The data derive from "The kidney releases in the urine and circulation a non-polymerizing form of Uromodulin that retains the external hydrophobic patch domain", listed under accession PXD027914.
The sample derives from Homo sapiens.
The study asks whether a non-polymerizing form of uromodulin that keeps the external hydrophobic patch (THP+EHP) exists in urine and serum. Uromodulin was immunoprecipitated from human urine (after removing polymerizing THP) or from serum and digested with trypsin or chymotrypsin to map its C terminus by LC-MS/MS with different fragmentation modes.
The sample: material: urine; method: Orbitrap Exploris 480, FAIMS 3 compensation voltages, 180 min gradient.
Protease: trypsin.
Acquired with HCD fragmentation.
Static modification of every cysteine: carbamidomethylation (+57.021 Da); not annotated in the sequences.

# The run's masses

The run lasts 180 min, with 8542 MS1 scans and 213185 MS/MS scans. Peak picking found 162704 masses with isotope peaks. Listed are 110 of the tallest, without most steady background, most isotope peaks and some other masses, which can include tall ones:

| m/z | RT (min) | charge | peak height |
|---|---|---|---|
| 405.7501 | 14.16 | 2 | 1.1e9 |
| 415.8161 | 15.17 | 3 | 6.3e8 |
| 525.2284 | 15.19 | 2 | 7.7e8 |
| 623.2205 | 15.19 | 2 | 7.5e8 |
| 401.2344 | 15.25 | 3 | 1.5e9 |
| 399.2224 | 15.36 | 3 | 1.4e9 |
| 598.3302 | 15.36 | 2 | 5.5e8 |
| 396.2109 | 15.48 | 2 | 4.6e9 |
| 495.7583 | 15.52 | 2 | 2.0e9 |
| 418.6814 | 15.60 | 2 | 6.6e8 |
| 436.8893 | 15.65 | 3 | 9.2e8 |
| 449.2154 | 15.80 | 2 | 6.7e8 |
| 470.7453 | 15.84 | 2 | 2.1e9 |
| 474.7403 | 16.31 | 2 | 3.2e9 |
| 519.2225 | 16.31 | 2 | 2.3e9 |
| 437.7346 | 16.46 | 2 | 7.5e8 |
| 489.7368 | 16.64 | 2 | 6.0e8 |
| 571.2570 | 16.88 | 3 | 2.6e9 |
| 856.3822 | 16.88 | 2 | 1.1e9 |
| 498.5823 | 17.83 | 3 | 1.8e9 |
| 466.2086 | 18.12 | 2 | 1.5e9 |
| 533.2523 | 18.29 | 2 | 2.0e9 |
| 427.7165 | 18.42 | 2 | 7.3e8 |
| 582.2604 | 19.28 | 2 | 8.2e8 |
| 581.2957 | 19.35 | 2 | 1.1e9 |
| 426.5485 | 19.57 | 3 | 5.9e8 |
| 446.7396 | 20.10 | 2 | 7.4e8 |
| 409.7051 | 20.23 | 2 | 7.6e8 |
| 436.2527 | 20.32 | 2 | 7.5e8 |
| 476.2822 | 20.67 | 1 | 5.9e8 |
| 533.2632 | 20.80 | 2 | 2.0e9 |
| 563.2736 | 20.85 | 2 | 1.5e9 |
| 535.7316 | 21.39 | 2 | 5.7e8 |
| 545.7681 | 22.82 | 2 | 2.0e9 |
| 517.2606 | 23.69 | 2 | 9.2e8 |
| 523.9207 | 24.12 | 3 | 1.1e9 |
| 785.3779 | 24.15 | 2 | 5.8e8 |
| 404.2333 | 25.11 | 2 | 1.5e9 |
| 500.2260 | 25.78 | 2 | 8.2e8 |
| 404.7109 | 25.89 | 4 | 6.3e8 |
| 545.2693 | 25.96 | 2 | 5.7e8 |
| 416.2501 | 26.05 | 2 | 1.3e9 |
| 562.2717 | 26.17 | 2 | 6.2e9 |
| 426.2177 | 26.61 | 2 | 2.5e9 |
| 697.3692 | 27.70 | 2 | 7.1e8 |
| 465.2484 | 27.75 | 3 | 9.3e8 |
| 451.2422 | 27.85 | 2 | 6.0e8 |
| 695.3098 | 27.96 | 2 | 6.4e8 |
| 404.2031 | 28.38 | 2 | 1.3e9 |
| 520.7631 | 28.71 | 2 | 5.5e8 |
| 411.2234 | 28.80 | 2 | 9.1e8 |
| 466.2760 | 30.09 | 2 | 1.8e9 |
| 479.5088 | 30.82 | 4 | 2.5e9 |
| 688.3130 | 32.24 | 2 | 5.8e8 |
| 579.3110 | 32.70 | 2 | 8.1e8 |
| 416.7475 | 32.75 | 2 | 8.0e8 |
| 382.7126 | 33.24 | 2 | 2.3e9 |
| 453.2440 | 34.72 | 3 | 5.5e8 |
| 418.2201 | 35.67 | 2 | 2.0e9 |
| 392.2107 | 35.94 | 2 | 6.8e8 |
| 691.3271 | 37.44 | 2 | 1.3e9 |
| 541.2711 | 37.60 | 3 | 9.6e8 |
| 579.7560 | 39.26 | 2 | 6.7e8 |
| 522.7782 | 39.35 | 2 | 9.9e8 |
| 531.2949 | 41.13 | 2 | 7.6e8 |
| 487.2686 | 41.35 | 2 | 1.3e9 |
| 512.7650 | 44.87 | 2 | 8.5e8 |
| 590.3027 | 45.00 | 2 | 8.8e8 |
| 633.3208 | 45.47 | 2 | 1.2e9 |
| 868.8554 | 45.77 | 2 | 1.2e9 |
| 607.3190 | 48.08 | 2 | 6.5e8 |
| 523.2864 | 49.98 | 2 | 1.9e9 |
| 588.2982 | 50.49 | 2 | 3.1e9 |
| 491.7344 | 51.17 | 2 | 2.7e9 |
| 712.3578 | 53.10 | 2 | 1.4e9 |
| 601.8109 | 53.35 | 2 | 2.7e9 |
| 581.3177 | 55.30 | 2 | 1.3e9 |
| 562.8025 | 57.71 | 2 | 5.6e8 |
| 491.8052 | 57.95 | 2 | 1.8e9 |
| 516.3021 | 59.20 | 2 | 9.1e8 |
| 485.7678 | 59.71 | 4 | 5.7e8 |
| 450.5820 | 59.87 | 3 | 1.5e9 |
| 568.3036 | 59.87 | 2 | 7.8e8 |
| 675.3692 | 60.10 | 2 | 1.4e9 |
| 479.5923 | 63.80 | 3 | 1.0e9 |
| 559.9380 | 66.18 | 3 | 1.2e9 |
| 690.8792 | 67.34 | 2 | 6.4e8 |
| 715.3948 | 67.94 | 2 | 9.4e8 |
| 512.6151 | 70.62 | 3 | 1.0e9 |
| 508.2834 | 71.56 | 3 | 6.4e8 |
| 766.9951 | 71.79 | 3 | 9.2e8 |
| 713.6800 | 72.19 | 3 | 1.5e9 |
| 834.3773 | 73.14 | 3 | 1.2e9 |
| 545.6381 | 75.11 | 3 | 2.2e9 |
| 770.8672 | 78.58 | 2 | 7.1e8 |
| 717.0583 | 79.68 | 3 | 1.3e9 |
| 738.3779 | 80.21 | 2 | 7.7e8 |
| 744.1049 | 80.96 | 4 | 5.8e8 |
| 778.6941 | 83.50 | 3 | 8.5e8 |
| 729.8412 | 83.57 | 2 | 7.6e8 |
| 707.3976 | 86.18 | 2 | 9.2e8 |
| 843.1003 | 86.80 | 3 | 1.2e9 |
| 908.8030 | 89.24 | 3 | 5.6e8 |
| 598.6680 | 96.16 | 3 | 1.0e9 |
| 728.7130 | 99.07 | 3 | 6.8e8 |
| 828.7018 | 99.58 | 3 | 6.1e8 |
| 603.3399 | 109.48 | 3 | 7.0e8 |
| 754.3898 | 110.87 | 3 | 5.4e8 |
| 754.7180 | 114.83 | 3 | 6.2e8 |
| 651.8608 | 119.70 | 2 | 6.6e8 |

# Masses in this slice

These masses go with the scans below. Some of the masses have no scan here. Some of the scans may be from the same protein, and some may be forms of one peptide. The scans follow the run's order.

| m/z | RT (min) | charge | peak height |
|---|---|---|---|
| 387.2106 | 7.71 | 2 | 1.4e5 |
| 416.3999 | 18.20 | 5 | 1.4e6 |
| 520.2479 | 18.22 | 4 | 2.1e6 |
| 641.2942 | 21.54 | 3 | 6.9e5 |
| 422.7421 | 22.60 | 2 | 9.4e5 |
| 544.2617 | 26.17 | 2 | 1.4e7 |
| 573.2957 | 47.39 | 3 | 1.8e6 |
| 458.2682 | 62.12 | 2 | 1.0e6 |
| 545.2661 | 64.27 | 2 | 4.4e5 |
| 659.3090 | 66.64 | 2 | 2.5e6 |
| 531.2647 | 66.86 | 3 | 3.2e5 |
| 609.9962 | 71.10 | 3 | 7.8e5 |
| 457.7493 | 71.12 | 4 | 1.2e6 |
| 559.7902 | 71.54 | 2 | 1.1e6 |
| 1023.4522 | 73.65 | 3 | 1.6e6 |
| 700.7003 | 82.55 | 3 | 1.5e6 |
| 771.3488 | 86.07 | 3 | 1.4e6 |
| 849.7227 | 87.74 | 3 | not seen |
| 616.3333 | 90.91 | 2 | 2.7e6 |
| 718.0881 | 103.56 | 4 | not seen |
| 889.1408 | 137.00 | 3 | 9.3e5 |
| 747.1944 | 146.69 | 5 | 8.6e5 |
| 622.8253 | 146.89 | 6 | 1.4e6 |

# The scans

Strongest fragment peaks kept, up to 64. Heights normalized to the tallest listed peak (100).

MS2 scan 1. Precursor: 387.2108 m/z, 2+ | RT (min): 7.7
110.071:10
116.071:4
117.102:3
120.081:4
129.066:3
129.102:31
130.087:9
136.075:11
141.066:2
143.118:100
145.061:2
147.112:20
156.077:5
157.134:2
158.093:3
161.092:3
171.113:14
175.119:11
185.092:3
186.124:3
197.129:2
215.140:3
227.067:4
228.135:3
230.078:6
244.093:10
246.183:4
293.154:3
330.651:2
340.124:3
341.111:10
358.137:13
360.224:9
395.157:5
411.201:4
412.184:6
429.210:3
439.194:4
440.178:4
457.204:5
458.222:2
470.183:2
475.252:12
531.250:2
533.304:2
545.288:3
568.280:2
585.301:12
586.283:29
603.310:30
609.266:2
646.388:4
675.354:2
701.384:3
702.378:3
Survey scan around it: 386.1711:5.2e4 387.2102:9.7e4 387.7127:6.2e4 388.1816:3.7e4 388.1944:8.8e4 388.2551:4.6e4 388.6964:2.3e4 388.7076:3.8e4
Assigned peaks: 147.11: y1+, 246.18: y2+, 360.22: y3+, 475.25: y4+, 603.31: y5+, 702.38: y6+, 171.11: b2+, 129.10: y1-H2O+, 130.09: y1-NH3+, 458.22: y4-NH3+, 585.30: y5-H2O+, 586.28: y5-NH3+, 293.15: y5-H2O++, 143.12: a2+, 228.14: internal-VQ, 230.08: internal-DN, 244.09: internal-QD, 358.14: internal-QDN, 457.20: internal-VQDN
Assignment: AVQDNVK
ID confidence: confident
From: Aquaporin-1 (AQP1, P29972)

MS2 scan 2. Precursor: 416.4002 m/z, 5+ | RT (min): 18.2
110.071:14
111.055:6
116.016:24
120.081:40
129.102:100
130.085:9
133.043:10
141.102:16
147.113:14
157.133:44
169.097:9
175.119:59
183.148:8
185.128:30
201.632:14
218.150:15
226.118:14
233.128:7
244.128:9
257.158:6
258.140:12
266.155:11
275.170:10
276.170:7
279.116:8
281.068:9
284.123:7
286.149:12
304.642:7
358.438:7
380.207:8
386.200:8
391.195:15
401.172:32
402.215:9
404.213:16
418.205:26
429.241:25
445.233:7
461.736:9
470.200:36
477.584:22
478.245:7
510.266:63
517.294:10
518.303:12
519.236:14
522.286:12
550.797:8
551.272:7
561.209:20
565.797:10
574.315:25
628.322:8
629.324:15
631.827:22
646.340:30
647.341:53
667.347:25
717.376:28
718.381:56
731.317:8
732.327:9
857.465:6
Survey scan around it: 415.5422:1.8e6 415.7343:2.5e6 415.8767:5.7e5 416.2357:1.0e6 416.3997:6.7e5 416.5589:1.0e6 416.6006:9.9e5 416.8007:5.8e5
Assigned peaks: 175.12: y1+, 201.63: y3++, 266.16: y4++, 380.21: y6++, 461.74: y7++, 510.27: y8++, 574.32: y9++, 631.83: y10++, 667.35: y11++, 445.23: y11+++, 477.58: y12+++, 286.15: b2+, 401.17: b3+, 561.21: b4+, 628.32: y5-H2O+, 565.80: y9-NH3++, 284.12: internal-PAD, 133.04: Imm-C(cam)
Assignment: REDCSPADKPYIDEARR
ID confidence: confident
From: Carboxymethylenebutenolidase homolog (CMBL, Q96DG6)

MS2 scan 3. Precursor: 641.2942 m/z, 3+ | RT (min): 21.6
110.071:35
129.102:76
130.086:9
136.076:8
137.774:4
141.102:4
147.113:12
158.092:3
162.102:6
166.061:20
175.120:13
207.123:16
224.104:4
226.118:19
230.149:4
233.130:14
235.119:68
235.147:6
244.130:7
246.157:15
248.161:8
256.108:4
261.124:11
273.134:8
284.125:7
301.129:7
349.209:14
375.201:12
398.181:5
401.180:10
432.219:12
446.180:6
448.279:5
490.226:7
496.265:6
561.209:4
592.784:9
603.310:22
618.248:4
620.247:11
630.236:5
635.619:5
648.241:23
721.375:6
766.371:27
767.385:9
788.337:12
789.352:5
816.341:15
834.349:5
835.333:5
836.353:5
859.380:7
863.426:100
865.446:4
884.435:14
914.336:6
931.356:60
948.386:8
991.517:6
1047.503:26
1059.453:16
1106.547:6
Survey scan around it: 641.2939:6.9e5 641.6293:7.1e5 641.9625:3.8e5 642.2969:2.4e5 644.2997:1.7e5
Relative to scan 2, this peptide measures about 156.10 Da lighter. Recurring here: that scan's b3+, b4+ and y1+. Moved by the same mass, divided by the ion's charge: that scan's y8++ to 432.22 (y7++ here), y9++ to 496.27 (y8++ here).
Assigned peaks: 175.12: y1+, 246.16: y2+, 375.20: y3+, 490.23: y4+, 603.31: y5+, 766.37: y6+, 863.43: y7+, 432.22: y7++, 991.52: y8+, 496.27: y8++, 1106.55: y9+, 401.18: b3+, 561.21: b4+, 648.24: b5+, 931.36: b8+, 1059.45: b9+, 158.09: y1-NH3+, 630.24: b5-H2O+, 914.34: b8-NH3+, 620.25: a5+, 635.62: parent-NH3+++, 233.13: internal-PY-CO, 244.13: internal-DK, 261.12: internal-PY, 284.13: internal-PAD, 136.08: Imm-Y
Assignment: REDCSPADKPYIDEAR
ID confidence: confident
From: Carboxymethylenebutenolidase homolog (CMBL, Q96DG6)

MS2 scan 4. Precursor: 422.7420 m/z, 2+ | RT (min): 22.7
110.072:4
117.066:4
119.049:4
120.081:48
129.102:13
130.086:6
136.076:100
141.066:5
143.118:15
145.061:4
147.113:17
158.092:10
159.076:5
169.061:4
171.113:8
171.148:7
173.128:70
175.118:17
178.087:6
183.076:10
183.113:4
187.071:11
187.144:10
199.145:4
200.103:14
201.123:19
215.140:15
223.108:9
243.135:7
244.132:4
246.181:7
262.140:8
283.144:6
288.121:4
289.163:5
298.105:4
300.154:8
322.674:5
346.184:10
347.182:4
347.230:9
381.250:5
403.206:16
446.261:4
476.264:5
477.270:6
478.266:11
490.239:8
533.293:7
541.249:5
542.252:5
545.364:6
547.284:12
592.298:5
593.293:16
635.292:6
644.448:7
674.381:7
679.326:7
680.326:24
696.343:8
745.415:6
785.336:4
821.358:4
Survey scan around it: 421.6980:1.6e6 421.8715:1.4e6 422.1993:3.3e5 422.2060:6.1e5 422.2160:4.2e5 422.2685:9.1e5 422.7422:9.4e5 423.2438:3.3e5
Assigned peaks: 147.11: y1+, 262.14: y2+, 446.26: y4+, 745.42: y7+, 171.11: b2+, 300.15: b3+, 129.10: y1-H2O+, 130.09: y1-NH3+, 244.13: y2-H2O+, 143.12: a2+
Assignment: VAEVALDK
ID confidence: fairly confident
From: Thialysine N-epsilon-acetyltransferase (SAT2, Q96F10)

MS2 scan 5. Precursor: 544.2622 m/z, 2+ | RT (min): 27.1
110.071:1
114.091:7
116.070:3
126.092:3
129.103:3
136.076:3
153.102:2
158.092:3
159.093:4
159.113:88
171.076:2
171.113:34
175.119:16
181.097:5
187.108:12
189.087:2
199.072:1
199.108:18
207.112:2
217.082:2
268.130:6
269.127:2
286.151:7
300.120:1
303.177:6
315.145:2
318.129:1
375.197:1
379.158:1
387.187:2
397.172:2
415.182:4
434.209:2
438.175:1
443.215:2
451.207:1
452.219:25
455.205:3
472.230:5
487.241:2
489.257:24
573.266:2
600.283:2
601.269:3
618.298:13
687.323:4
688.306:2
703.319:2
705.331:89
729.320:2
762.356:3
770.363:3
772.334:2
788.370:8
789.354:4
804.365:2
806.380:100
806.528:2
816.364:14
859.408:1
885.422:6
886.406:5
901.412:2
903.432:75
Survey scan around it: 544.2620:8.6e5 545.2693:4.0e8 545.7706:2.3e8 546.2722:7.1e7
Assigned peaks: nothing assigned
Assignment: unknown

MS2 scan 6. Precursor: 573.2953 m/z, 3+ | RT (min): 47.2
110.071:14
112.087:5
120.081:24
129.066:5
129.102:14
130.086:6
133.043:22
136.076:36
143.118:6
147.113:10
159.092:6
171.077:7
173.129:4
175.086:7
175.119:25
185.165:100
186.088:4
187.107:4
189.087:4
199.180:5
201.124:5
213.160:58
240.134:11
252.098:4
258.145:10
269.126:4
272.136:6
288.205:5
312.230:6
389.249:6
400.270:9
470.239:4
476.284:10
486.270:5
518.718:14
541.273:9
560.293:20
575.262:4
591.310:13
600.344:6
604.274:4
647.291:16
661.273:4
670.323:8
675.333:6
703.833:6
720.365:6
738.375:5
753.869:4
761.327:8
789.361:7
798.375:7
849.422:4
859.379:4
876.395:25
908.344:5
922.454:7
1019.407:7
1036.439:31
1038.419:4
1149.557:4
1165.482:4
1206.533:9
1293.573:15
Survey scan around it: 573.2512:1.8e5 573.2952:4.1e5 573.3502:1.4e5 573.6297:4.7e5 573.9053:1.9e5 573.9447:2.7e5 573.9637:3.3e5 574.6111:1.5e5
Assigned peaks: 147.11: y1+, 400.27: y3+, 560.29: y4+, 675.33: y5+, 789.36: y6+, 876.40: y7+, 1036.44: y8+, 518.72: y8++, 575.26: y9++, 1206.53: y10+, 1293.57: y11+, 647.29: y11++, 703.83: y12++, 213.16: b2+, 312.23: b3+, 129.10: y1-H2O+, 130.09: y1-NH3+, 272.14: y4-NH3++, 859.38: y7-NH3+, 1019.41: y8-NH3+, 185.17: a2+, 173.13: internal-LS-CO, 201.12: internal-LS, 240.13: internal-LSG-H2O, 258.15: internal-LSG, 112.09: Imm-R-NH3, 133.04: Imm-C(cam)
Assignment: VIVLSGLCSNDCPRK
ID confidence: confident
From: T-cell immunomodulatory protein (ITFG1, Q8TB96)
Likely co-fragmented peptide: RDPTAEQFQEELEK, 3+, precursor 573.94. Ions: 470.24: b4+, 541.27: b5+, 798.38: b7+, 922.45: y7+

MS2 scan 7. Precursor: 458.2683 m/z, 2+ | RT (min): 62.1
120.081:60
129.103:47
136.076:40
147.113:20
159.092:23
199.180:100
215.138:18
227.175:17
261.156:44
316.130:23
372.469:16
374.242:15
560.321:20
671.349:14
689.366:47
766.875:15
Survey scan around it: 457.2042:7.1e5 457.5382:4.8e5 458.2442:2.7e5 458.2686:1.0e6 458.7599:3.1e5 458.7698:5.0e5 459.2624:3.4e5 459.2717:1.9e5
Assigned peaks: 147.11: y1+, 261.16: y2+, 374.24: y3+, 560.32: y4+, 689.37: y5+, 227.18: b2+, 129.10: y1-H2O+, 671.35: y5-H2O+, 199.18: a2+, 316.13: internal-EW, 159.09: Imm-W
Assignment: LIEWLNK
ID confidence: confident
From: Carboxymethylenebutenolidase homolog (CMBL, Q96DG6)

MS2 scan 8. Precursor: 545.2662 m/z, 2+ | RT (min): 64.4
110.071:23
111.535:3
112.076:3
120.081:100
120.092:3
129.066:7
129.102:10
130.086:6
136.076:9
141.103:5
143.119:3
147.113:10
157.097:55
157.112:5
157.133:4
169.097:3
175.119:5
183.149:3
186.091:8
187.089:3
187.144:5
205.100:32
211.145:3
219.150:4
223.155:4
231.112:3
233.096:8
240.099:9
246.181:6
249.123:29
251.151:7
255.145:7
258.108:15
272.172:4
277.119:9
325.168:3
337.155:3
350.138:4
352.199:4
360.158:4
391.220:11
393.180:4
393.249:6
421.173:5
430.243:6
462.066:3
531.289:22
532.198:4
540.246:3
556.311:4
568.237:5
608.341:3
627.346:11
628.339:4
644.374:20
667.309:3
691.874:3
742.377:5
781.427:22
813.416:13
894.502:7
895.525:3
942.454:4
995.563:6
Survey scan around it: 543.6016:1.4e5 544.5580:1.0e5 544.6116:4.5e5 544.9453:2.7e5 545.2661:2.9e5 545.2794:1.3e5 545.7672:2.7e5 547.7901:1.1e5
Assigned peaks: 147.11: y1+, 246.18: y2+, 393.25: y3+, 556.31: y4+, 627.35: y5+, 742.38: y6+, 813.42: y7+, 942.45: y8+, 277.12: b2+, 129.10: y1-H2O+, 130.09: y1-NH3+, 249.12: a2+, 258.11: internal-ADA, 421.17: internal-ADAY, 120.08: Imm-F, 136.08: Imm-Y
Assignment: FEADAYFVK
ID confidence: confident
From: T-cell immunomodulatory protein (ITFG1, Q8TB96)

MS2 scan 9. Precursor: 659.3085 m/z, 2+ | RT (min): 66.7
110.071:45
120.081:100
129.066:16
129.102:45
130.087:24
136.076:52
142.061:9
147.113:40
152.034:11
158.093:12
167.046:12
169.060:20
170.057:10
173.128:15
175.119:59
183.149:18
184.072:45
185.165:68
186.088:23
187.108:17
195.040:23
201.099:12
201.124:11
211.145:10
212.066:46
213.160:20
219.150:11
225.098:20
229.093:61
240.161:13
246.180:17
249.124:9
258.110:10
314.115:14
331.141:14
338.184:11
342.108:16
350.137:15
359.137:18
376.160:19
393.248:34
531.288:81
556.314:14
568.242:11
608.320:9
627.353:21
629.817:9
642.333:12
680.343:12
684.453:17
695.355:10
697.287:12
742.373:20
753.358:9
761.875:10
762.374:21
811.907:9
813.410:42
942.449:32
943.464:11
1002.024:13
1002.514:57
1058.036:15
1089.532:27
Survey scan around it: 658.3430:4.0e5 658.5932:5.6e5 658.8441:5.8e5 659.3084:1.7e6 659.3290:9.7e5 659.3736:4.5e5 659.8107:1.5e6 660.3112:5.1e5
Compared with scan 8, the neutral mass is about 228.08 Da heavier. Shared peaks include scan 8's y1+, y2+, y3+, y4+, y5+, y6+, y7+ and y8+.
Assigned peaks: 147.11: y1+, 246.18: y2+, 393.25: y3+, 556.31: y4+, 627.35: y5+, 742.37: y6+, 813.41: y7+, 942.45: y8+, 1089.53: y9+, 229.09: b2+, 376.16: b3+, 129.10: y1-H2O+, 130.09: y1-NH3+, 212.07: b2-NH3+, 359.14: b3-NH3+, 201.10: a2+, 258.11: internal-ADA, 120.08: Imm-F, 136.08: Imm-Y
Assignment: NNFEADAYFVK
ID confidence: confident
From: T-cell immunomodulatory protein (ITFG1, Q8TB96)

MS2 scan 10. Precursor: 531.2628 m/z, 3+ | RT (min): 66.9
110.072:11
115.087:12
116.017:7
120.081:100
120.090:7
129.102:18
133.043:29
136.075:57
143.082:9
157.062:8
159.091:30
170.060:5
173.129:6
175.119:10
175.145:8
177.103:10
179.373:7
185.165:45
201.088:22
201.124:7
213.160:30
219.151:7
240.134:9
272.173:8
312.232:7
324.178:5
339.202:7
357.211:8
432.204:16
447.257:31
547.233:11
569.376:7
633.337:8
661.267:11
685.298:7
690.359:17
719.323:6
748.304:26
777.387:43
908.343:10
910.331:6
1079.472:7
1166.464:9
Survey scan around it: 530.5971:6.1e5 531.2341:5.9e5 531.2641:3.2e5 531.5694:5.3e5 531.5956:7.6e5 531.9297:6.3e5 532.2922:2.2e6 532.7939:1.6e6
Assigned peaks: 175.12: y1+, 272.17: y2+, 432.20: y3+, 547.23: y4+, 661.27: y5+, 748.30: y6+, 908.34: y7+, 213.16: b2+, 312.23: b3+, 569.38: b6+, 185.17: a2+, 133.04: Imm-C(cam)
Assignment: VIVLSGLCSNDCPR at M+2
ID confidence: fairly confident
From: T-cell immunomodulatory protein (ITFG1, Q8TB96)

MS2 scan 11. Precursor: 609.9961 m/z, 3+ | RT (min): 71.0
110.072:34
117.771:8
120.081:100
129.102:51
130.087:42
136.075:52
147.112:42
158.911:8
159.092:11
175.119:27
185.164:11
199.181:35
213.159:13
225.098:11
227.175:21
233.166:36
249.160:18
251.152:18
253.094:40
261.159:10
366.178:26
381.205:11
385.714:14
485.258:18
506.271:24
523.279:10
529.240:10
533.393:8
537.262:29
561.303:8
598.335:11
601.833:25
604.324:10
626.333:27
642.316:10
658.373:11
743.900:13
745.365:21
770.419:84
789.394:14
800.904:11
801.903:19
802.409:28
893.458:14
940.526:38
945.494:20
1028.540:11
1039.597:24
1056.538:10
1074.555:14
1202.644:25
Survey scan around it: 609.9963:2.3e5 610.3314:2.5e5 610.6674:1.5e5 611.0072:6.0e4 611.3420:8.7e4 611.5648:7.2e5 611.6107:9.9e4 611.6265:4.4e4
Assigned peaks: 147.11: y1+, 770.42: y7+, 385.71: y7++, 940.53: y9+, 1039.60: y10+, 1202.64: y11+, 601.83: y11++, 658.37: y12++, 523.28: y14+++, 261.16: b2+, 626.33: b5+, 789.39: b6+, 945.49: b8+, 129.10: y1-H2O+, 130.09: y1-NH3+, 233.17: a2+, 598.34: a5+, 604.32: parent-NH3+++, 225.10: internal-DH-CO, 251.15: internal-HL, 253.09: internal-DH, 366.18: internal-LDH, 529.24: internal-DHLY, 110.07: Imm-H, 120.08: Imm-F, 136.08: Imm-Y
Assignment: FLDHLYVGIPRPSGEK
ID confidence: confident
From: T-cell immunomodulatory protein (ITFG1, Q8TB96)

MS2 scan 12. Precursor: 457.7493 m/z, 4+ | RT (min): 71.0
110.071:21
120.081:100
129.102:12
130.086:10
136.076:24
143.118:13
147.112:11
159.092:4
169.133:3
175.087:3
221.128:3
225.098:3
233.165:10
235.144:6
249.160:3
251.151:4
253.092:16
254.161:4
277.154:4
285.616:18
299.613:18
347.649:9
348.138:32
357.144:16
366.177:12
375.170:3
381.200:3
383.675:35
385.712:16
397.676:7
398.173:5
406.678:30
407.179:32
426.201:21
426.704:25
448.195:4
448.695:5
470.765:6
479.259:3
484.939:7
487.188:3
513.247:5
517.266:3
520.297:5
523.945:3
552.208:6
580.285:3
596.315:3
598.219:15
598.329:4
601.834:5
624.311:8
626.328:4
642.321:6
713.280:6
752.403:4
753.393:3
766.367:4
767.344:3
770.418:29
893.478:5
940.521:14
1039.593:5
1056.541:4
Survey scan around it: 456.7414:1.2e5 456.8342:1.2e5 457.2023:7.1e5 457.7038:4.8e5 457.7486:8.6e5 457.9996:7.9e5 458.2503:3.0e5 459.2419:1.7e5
The same neutral mass as scan 11, in a different charge state and at about the same time. Shared peaks include that scan's b5+, y1+, y7+, y7++, y9+, y10+ and y11++.
Assigned peaks: 147.11: y1+, 517.27: y5+, 770.42: y7+, 385.71: y7++, 940.52: y9+, 470.77: y9++, 1039.59: y10+, 520.30: y10++, 601.83: y11++, 484.94: y13+++, 513.25: b4+, 626.33: b5+, 129.10: y1-H2O+, 130.09: y1-NH3+, 752.40: y7-H2O+, 753.39: y7-NH3+, 233.17: a2+, 366.18: internal-LDH, 479.26: internal-LDHL, 624.31: internal-PRPSGE, 110.07: Imm-H, 120.08: Imm-F, 136.08: Imm-Y
Assignment: FLDHLYVGIPRPSGEK
ID confidence: confident
From: T-cell immunomodulatory protein (ITFG1, Q8TB96)

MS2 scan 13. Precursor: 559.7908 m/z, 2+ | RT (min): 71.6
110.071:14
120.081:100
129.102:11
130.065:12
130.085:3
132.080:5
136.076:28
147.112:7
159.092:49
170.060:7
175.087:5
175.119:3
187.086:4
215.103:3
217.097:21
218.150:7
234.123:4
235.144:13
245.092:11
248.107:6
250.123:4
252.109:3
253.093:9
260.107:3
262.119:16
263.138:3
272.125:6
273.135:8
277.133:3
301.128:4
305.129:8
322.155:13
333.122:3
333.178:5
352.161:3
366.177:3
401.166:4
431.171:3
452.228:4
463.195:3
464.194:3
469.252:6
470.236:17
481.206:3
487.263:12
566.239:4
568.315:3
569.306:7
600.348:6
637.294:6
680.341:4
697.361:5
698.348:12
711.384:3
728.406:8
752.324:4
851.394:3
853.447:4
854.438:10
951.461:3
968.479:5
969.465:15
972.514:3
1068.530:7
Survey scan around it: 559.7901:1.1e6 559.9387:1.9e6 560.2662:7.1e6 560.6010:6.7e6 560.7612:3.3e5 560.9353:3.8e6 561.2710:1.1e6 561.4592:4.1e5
Assigned peaks: 175.12: y1+, 487.26: y4+, 600.35: y5+, 728.41: y6+, 469.25: y4-H2O+, 470.24: y4-NH3+, 711.38: y6-NH3+, 187.09: b2-H2O+, 120.08: Imm-F, 159.09: Imm-W
Assignment: FGWQLPNTR
ID confidence: leaning
From: Carboxymethylenebutenolidase homolog (CMBL, Q96DG6), if the peptide is right

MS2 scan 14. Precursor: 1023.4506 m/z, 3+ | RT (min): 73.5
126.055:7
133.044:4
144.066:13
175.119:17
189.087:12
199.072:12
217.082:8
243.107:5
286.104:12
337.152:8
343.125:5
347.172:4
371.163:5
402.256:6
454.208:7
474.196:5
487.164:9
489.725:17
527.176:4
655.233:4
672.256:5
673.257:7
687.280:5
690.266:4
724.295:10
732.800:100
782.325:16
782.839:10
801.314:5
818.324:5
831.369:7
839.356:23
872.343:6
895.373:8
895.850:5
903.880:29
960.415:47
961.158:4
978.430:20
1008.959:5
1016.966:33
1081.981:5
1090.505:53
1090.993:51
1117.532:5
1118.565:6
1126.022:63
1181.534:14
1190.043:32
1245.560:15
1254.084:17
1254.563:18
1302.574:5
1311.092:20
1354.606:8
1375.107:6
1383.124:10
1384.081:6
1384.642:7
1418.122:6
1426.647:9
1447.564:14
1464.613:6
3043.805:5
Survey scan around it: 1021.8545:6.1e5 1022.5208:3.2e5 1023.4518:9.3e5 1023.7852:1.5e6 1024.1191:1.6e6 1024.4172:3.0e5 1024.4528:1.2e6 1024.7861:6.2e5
Assigned peaks: 175.12: y1+, 402.26: y3+, 454.21: y7++, 978.43: y8+, 489.73: y8++, 1464.61: y12+, 732.80: y12++, 782.33: y13++, 839.36: y14++, 903.88: y15++, 960.42: y16++, 1016.97: y17++, 1090.51: y18++, 1126.02: y19++, 1190.04: y20++, 1254.08: y21++, 1311.09: y22++, 1354.61: y23++, 1383.12: y24++, 1426.65: y25++, 217.08: b2+, 690.27: b7+, 818.32: b8+, 1447.56: y12-NH3+, 724.30: y12-NH3++, 895.37: y15-NH3++, 1081.98: y18-NH3++, 1181.53: y20-NH3++, 1302.57: y22-NH3++, 1418.12: y25-NH3++, 199.07: b2-H2O+, 286.10: b3-H2O+, 343.13: b4-H2O+, 672.26: b7-H2O+, 801.31: b8-NH3+, 872.34: b9-NH3+, 1245.56: b12-NH3+, 189.09: a2+, 243.11: internal-NQ, 347.17: internal-QAF, 487.16: internal-PCNN[Deamidated], 133.04: Imm-C(cam)
Assignment: N[Deamidated]TSGSNQQAFLLENVPCNN[Deamidated]ASCEEARR
ID confidence: fairly confident
Alternatives: N[Deamidated]TSGSNQQAFLLENVPCN[Deamidated]NASCEEARR [doubtful]
The doubt is over which residue is modified.
From: T-cell immunomodulatory protein (ITFG1, Q8TB96)

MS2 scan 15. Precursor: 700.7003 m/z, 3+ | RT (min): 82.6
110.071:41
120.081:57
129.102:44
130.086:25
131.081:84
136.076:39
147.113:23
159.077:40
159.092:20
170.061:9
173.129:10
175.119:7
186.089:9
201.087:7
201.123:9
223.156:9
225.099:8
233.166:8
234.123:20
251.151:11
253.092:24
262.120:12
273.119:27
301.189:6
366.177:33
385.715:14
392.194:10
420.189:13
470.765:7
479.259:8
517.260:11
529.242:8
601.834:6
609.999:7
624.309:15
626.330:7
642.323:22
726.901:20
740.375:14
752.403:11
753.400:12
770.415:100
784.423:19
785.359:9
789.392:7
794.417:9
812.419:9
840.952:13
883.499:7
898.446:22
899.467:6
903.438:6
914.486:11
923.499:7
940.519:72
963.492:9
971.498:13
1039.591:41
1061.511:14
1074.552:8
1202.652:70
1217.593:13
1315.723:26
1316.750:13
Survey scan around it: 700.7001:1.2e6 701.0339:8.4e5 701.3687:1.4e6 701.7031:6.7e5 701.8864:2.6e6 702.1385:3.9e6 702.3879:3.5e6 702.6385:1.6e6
Against scan 12, the neutral mass is about 272.11 Da heavier. The peaks in common include scan 12's y1+, y5+, y7+, y7++, y9+, y9++, y10+ and y11++. Shifted by that mass: that scan's b4+ to 785.36 (b7+ here), b5+ to 898.45 (b8+ here).
Assigned peaks: 147.11: y1+, 517.26: y5+, 770.42: y7+, 385.72: y7++, 883.50: y8+, 940.52: y9+, 470.77: y9++, 1039.59: y10+, 1202.65: y11+, 601.83: y11++, 1315.72: y12+, 726.90: y13++, 784.42: y14++, 914.49: y16++, 610.00: y16+++, 971.50: y17++, 159.08: b2+, 273.12: b3+, 420.19: b4+, 785.36: b7+, 898.45: b8+, 1061.51: b9+, 1217.59: b11+, 840.95: b15++, 129.10: y1-H2O+, 130.09: y1-NH3+, 752.40: y7-H2O+, 753.40: y7-NH3+, 923.50: y9-NH3+, 131.08: a2+, 392.19: a4+, 186.09: internal-AN, 223.16: internal-HL-CO, 225.10: internal-DH-CO, 234.12: internal-NF-CO, 251.15: internal-HL, 253.09: internal-DH, 262.12: internal-NF, 366.18: internal-LDH, 479.26: internal-LDHL, 529.24: internal-DHLY, 624.31: internal-PRPSGE, 110.07: Imm-H, 120.08: Imm-F, 136.08: Imm-Y
Assignment: SANFLDHLYVGIPRPSGEK
ID confidence: confident
From: T-cell immunomodulatory protein (ITFG1, Q8TB96)

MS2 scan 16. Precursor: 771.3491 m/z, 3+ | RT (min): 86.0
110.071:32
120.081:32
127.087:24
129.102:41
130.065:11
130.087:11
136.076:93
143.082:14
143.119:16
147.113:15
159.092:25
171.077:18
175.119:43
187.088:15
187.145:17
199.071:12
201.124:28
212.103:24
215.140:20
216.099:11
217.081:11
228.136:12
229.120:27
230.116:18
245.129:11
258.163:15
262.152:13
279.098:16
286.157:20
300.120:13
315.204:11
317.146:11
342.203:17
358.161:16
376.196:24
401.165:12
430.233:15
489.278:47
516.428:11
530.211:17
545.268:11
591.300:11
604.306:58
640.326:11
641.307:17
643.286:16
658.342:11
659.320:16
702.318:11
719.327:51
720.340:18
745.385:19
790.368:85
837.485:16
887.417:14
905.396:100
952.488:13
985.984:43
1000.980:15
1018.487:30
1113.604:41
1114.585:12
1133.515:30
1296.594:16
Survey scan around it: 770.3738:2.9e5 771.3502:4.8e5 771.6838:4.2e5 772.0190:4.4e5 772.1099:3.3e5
Assigned peaks: 175.12: y1+, 262.15: y2+, 376.20: y3+, 489.28: y4+, 604.31: y5+, 719.33: y6+, 790.37: y7+, 905.40: y8+, 1018.49: y9+, 1133.52: y10+, 1296.59: y11+, 286.16: b2+, 659.32: b6+, 887.42: b8+, 245.13: y2-NH3+, 702.32: y6-NH3+, 641.31: b6-H2O+, 258.16: a2+, 201.12: internal-VE-CO, 228.14: internal-QV, 229.12: internal-VE, 279.10: internal-YD, 358.16: internal-VEE, 136.08: Imm-Y, 159.09: Imm-W
Assignment: VWTSGQVEEYDLDADDINSR
ID confidence: confident
From: Aquaporin-1 (AQP1, P29972)

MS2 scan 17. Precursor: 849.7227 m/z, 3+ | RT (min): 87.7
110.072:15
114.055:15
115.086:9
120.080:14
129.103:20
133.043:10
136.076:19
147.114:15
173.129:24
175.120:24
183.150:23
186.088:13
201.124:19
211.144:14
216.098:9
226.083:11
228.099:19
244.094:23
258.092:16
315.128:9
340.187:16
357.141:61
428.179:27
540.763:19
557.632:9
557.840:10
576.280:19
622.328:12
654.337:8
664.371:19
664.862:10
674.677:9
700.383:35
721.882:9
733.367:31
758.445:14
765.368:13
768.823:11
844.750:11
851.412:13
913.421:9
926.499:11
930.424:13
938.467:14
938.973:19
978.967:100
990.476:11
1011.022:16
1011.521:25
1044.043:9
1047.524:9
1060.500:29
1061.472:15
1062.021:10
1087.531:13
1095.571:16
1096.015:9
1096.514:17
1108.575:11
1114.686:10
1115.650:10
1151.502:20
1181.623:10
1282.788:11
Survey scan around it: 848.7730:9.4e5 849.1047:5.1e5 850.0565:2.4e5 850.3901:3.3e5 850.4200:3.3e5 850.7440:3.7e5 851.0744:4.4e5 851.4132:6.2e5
Assigned peaks: 175.12: y1+, 622.33: y6+, 664.37: y12++, 721.88: y13++, 978.97: y17++, 1060.50: y18++, 1096.02: y19++, 114.06: b1+, 228.10: b2+, 357.14: b3+, 428.18: b4+, 733.37: y7-H2O+, 110.07: Imm-H, 133.04: Imm-C(cam), 136.08: Imm-Y, 1096.51: y19++ 13C
Assignment: [Acetyl]-ANEAYPCPCDIGHRLEYGGLGR
ID confidence: fairly confident
From: Carboxymethylenebutenolidase homolog (CMBL, Q96DG6)

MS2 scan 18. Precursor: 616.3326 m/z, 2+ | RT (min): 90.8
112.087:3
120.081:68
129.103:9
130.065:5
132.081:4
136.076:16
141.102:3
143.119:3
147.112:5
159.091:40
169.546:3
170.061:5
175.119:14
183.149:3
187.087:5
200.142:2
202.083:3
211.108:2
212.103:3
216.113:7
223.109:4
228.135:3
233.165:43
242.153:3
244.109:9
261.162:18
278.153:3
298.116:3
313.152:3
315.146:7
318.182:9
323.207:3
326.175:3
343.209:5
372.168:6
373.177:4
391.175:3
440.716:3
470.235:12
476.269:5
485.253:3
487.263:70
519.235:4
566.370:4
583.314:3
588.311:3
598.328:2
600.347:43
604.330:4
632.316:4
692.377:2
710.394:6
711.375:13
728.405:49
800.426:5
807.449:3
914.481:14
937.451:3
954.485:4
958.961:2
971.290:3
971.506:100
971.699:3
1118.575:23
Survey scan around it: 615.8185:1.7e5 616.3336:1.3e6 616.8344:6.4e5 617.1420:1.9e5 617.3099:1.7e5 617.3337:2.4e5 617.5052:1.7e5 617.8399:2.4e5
Assigned peaks: 175.12: y1+, 487.26: y4+, 600.35: y5+, 728.41: y6+, 914.48: y7+, 971.51: y8+, 1118.58: y9+, 261.16: b2+, 318.18: b3+, 632.32: b5+, 470.24: y4-NH3+, 583.31: y5-NH3+, 710.39: y6-H2O+, 711.38: y6-NH3+, 954.49: y8-NH3+, 233.17: a2+, 212.10: internal-PN, 216.11: internal-GW-CO, 244.11: internal-GW, 313.15: internal-PNT, 315.15: internal-WQ, 372.17: internal-GWQ, 391.18: internal-FGW, 485.25: internal-GWQL, 519.24: internal-FGWQ, 112.09: Imm-R-NH3, 120.08: Imm-F, 159.09: Imm-W
Assignment: IFGWQLPNTR
ID confidence: confident
From: Carboxymethylenebutenolidase homolog (CMBL, Q96DG6)

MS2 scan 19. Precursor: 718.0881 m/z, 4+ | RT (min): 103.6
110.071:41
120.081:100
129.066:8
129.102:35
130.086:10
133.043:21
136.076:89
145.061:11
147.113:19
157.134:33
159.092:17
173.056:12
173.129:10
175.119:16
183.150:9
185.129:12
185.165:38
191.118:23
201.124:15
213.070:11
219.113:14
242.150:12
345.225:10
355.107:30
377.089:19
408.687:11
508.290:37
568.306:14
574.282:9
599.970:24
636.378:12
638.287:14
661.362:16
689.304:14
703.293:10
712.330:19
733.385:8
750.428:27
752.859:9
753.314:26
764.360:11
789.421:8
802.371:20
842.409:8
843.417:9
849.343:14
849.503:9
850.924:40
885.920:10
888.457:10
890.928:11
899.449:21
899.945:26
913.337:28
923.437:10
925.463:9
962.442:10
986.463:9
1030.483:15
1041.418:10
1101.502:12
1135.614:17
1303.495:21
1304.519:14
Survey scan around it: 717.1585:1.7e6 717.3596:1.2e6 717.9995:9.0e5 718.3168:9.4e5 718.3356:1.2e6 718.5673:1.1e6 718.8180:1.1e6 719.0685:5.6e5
Assigned peaks: 147.11: y1+, 661.36: y6+, 789.42: y7+, 764.36: y12++, 885.92: y14++, 185.13: b2+, 242.15: b3+, 899.45: b9+, 129.10: y1-H2O+, 130.09: y1-NH3+, 157.13: a2+, 110.07: Imm-H, 120.08: Imm-F, 133.04: Imm-C(cam), 159.09: Imm-W
Assignment: ALGAQDLTEAEGWHFFCFQGEATRK
ID confidence: fairly confident
From: Thialysine N-epsilon-acetyltransferase (SAT2, Q96F10)

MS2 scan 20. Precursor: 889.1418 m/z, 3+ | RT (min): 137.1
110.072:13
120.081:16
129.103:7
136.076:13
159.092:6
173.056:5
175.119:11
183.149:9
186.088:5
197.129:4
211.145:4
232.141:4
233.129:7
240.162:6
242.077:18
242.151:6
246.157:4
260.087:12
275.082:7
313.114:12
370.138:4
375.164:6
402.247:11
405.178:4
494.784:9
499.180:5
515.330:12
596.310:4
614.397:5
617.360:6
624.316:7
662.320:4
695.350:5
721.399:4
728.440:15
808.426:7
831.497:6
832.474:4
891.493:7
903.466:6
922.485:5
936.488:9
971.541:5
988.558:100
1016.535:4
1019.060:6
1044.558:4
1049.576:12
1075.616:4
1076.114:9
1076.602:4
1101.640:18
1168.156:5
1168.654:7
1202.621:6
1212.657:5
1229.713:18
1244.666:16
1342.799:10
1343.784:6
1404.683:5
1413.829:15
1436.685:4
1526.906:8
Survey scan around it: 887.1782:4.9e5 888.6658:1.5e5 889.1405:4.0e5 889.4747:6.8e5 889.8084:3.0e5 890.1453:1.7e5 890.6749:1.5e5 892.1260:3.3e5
Assigned peaks: 175.12: y1+, 232.14: y2+, 402.25: y4+, 515.33: y5+, 614.40: y6+, 728.44: y7+, 891.49: y8+, 988.56: y9+, 494.78: y9++, 1101.64: y10+, 1229.71: y11+, 1342.80: y12+, 1413.83: y13+, 1526.91: y14+, 832.47: y15++, 1019.06: y19++, 1075.62: y20++, 1168.16: y22++, 173.06: b2+, 260.09: b3+, 662.32: b14++, 971.54: y9-NH3+, 1212.66: y11-NH3+, 242.08: b3-H2O+, 313.11: b4-H2O+, 370.14: b5-H2O+, 499.18: b6-NH3+, 183.15: internal-LP-CO, 186.09: internal-GQ, 211.15: internal-LP, 242.15: internal-QL, 375.16: internal-PYN, 110.07: Imm-H, 136.08: Imm-Y, 1076.11: y20++ 13C, 1168.65: y22++ 13C
Assignment: N[Deamidated]GSAGQLSQSAHLALQLPYNVLGLGR
ID confidence: confident
From: T-cell immunomodulatory protein (ITFG1, Q8TB96)

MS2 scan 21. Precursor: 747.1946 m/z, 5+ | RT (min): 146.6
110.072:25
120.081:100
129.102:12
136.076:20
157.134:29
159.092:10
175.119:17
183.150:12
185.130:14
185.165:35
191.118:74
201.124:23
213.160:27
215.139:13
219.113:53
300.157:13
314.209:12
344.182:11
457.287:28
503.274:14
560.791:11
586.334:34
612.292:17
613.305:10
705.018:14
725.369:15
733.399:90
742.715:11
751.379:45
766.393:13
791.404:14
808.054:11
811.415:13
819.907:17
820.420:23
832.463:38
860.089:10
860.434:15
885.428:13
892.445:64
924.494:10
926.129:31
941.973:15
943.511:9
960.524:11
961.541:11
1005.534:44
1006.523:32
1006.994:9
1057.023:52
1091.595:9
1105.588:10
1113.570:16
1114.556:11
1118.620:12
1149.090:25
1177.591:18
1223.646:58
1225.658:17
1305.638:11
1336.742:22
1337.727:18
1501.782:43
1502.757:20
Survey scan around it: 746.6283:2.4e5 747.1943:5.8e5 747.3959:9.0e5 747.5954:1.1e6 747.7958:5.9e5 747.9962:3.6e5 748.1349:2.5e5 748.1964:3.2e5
Assigned peaks: 457.29: y4+, 586.33: y5+, 733.40: y6+, 832.46: y7+, 960.52: y8+, 560.79: y9++, 1177.59: y10+, 1305.64: y12+, 1501.78: y14+, 751.38: y14++, 819.91: y15++, 885.43: y16++, 941.97: y17++, 1057.02: y19++, 705.02: y19+++, 1113.57: y20++, 742.72: y20+++, 1149.09: y21++, 766.39: y21+++, 219.11: b2+, 924.49: b9+, 1223.65: b12+, 1336.74: b13+, 129.10: y1-H2O+, 943.51: y8-NH3+, 811.42: y15-NH3++, 191.12: a2+, 157.13: internal-LA-CO, 185.13: internal-LA, 185.17: internal-LV-CO, 201.12: internal-IS, 213.16: internal-LV, 215.14: internal-LT, 300.16: internal-LAD, 314.21: internal-ISL, 344.18: internal-ITE, 110.07: Imm-H, 120.08: Imm-F
Assignment: AFLTGPHISLADLVAITELMHPVGAGCQVFEGRPK
ID confidence: confident
From: Glutathione S-transferase theta-1 (GSTT1, P30711)

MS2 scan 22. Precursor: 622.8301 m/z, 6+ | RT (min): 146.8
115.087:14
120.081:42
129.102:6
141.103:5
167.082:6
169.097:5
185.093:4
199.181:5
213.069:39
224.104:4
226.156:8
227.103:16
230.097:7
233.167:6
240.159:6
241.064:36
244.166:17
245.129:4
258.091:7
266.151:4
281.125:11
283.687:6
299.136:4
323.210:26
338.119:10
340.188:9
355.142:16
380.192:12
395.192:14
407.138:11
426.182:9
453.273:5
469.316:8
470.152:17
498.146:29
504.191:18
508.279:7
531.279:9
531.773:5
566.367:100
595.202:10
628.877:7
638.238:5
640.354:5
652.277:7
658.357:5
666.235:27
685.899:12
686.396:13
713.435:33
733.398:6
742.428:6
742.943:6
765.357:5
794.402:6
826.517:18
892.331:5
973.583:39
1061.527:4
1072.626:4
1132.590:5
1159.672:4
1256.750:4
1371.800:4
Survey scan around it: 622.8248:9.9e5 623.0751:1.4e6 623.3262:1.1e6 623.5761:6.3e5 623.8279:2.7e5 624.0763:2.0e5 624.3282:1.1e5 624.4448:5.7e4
Assigned peaks: 244.17: y2+, 733.40: y6+, 129.10: y1-H2O+, 226.16: y2-H2O+, 120.08: Imm-F
Assignment: AFLTGPHISLADLVAITELMHPVGAGCQVFEGRPK
ID confidence: tentative
From: Glutathione S-transferase theta-1 (GSTT1, P30711), if the peptide is right

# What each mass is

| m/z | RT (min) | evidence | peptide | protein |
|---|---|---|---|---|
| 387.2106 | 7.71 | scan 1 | AVQDNVK | AQP1 |
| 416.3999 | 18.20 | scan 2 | REDCSPADKPYIDEARR | CMBL |
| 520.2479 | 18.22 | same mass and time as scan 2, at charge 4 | REDCSPADKPYIDEARR | CMBL |
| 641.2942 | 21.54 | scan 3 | REDCSPADKPYIDEAR | CMBL |
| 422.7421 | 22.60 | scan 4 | VAEVALDK | SAT2 |
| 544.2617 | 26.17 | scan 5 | unlabelled | - |
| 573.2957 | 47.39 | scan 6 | VIVLSGLCSNDCPRK | ITFG1 |
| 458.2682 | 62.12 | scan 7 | LIEWLNK | CMBL |
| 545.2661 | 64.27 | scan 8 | FEADAYFVK | ITFG1 |
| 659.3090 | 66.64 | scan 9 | NNFEADAYFVK | ITFG1 |
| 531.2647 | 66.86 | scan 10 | VIVLSGLCSNDCPR at M+2 | ITFG1 |
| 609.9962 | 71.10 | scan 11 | FLDHLYVGIPRPSGEK | ITFG1 |
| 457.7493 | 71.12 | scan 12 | FLDHLYVGIPRPSGEK | ITFG1 |
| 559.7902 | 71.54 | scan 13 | FGWQLPNTR (uncertain) | CMBL, if the peptide is right |
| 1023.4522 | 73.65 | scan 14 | N[Deamidated]TSGSNQQAFLLENVPCNN[Deamidated]ASCEEARR (site uncertain) | ITFG1 |
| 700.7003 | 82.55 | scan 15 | SANFLDHLYVGIPRPSGEK | ITFG1 |
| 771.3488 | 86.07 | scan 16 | VWTSGQVEEYDLDADDINSR | AQP1 |
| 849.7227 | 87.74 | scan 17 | [Acetyl]-ANEAYPCPCDIGHRLEYGGLGR | CMBL |
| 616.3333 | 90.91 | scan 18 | IFGWQLPNTR | CMBL |
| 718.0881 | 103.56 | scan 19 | ALGAQDLTEAEGWHFFCFQGEATRK | SAT2 |
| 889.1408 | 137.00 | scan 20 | N[Deamidated]GSAGQLSQSAHLALQLPYNVLGLGR | ITFG1 |
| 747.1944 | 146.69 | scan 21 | AFLTGPHISLADLVAITELMHPVGAGCQVFEGRPK | GSTT1 |
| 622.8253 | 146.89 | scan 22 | AFLTGPHISLADLVAITELMHPVGAGCQVFEGRPK (uncertain) | GSTT1, if the peptide is right |

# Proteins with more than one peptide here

- Scans 1 and 16: 2 peptides of Aquaporin-1 (AQP1, P29972). These scans cover residues 45-51 and 244-263 of its 269 residues.
- Scans 2, 3, 7, 17 and 18: 5 peptides of Carboxymethylenebutenolidase homolog (CMBL, Q96DG6). These scans cover residues 2-23, 51-60, 219-235 and 237-243 of its 245 residues. Scan 13 may belong here too.
- Scans 4 and 19: 2 peptides of Thialysine N-epsilon-acetyltransferase (SAT2, Q96F10). These scans cover residues 113-120 and 142-166 of its 170 residues.
- Scans 6, 8, 9, 10, 11, 12, 14, 15 and 20: 8 peptides of T-cell immunomodulatory protein (ITFG1, Q8TB96). These scans cover residues 353-379, 431-456 and 482-526 of its 612 residues.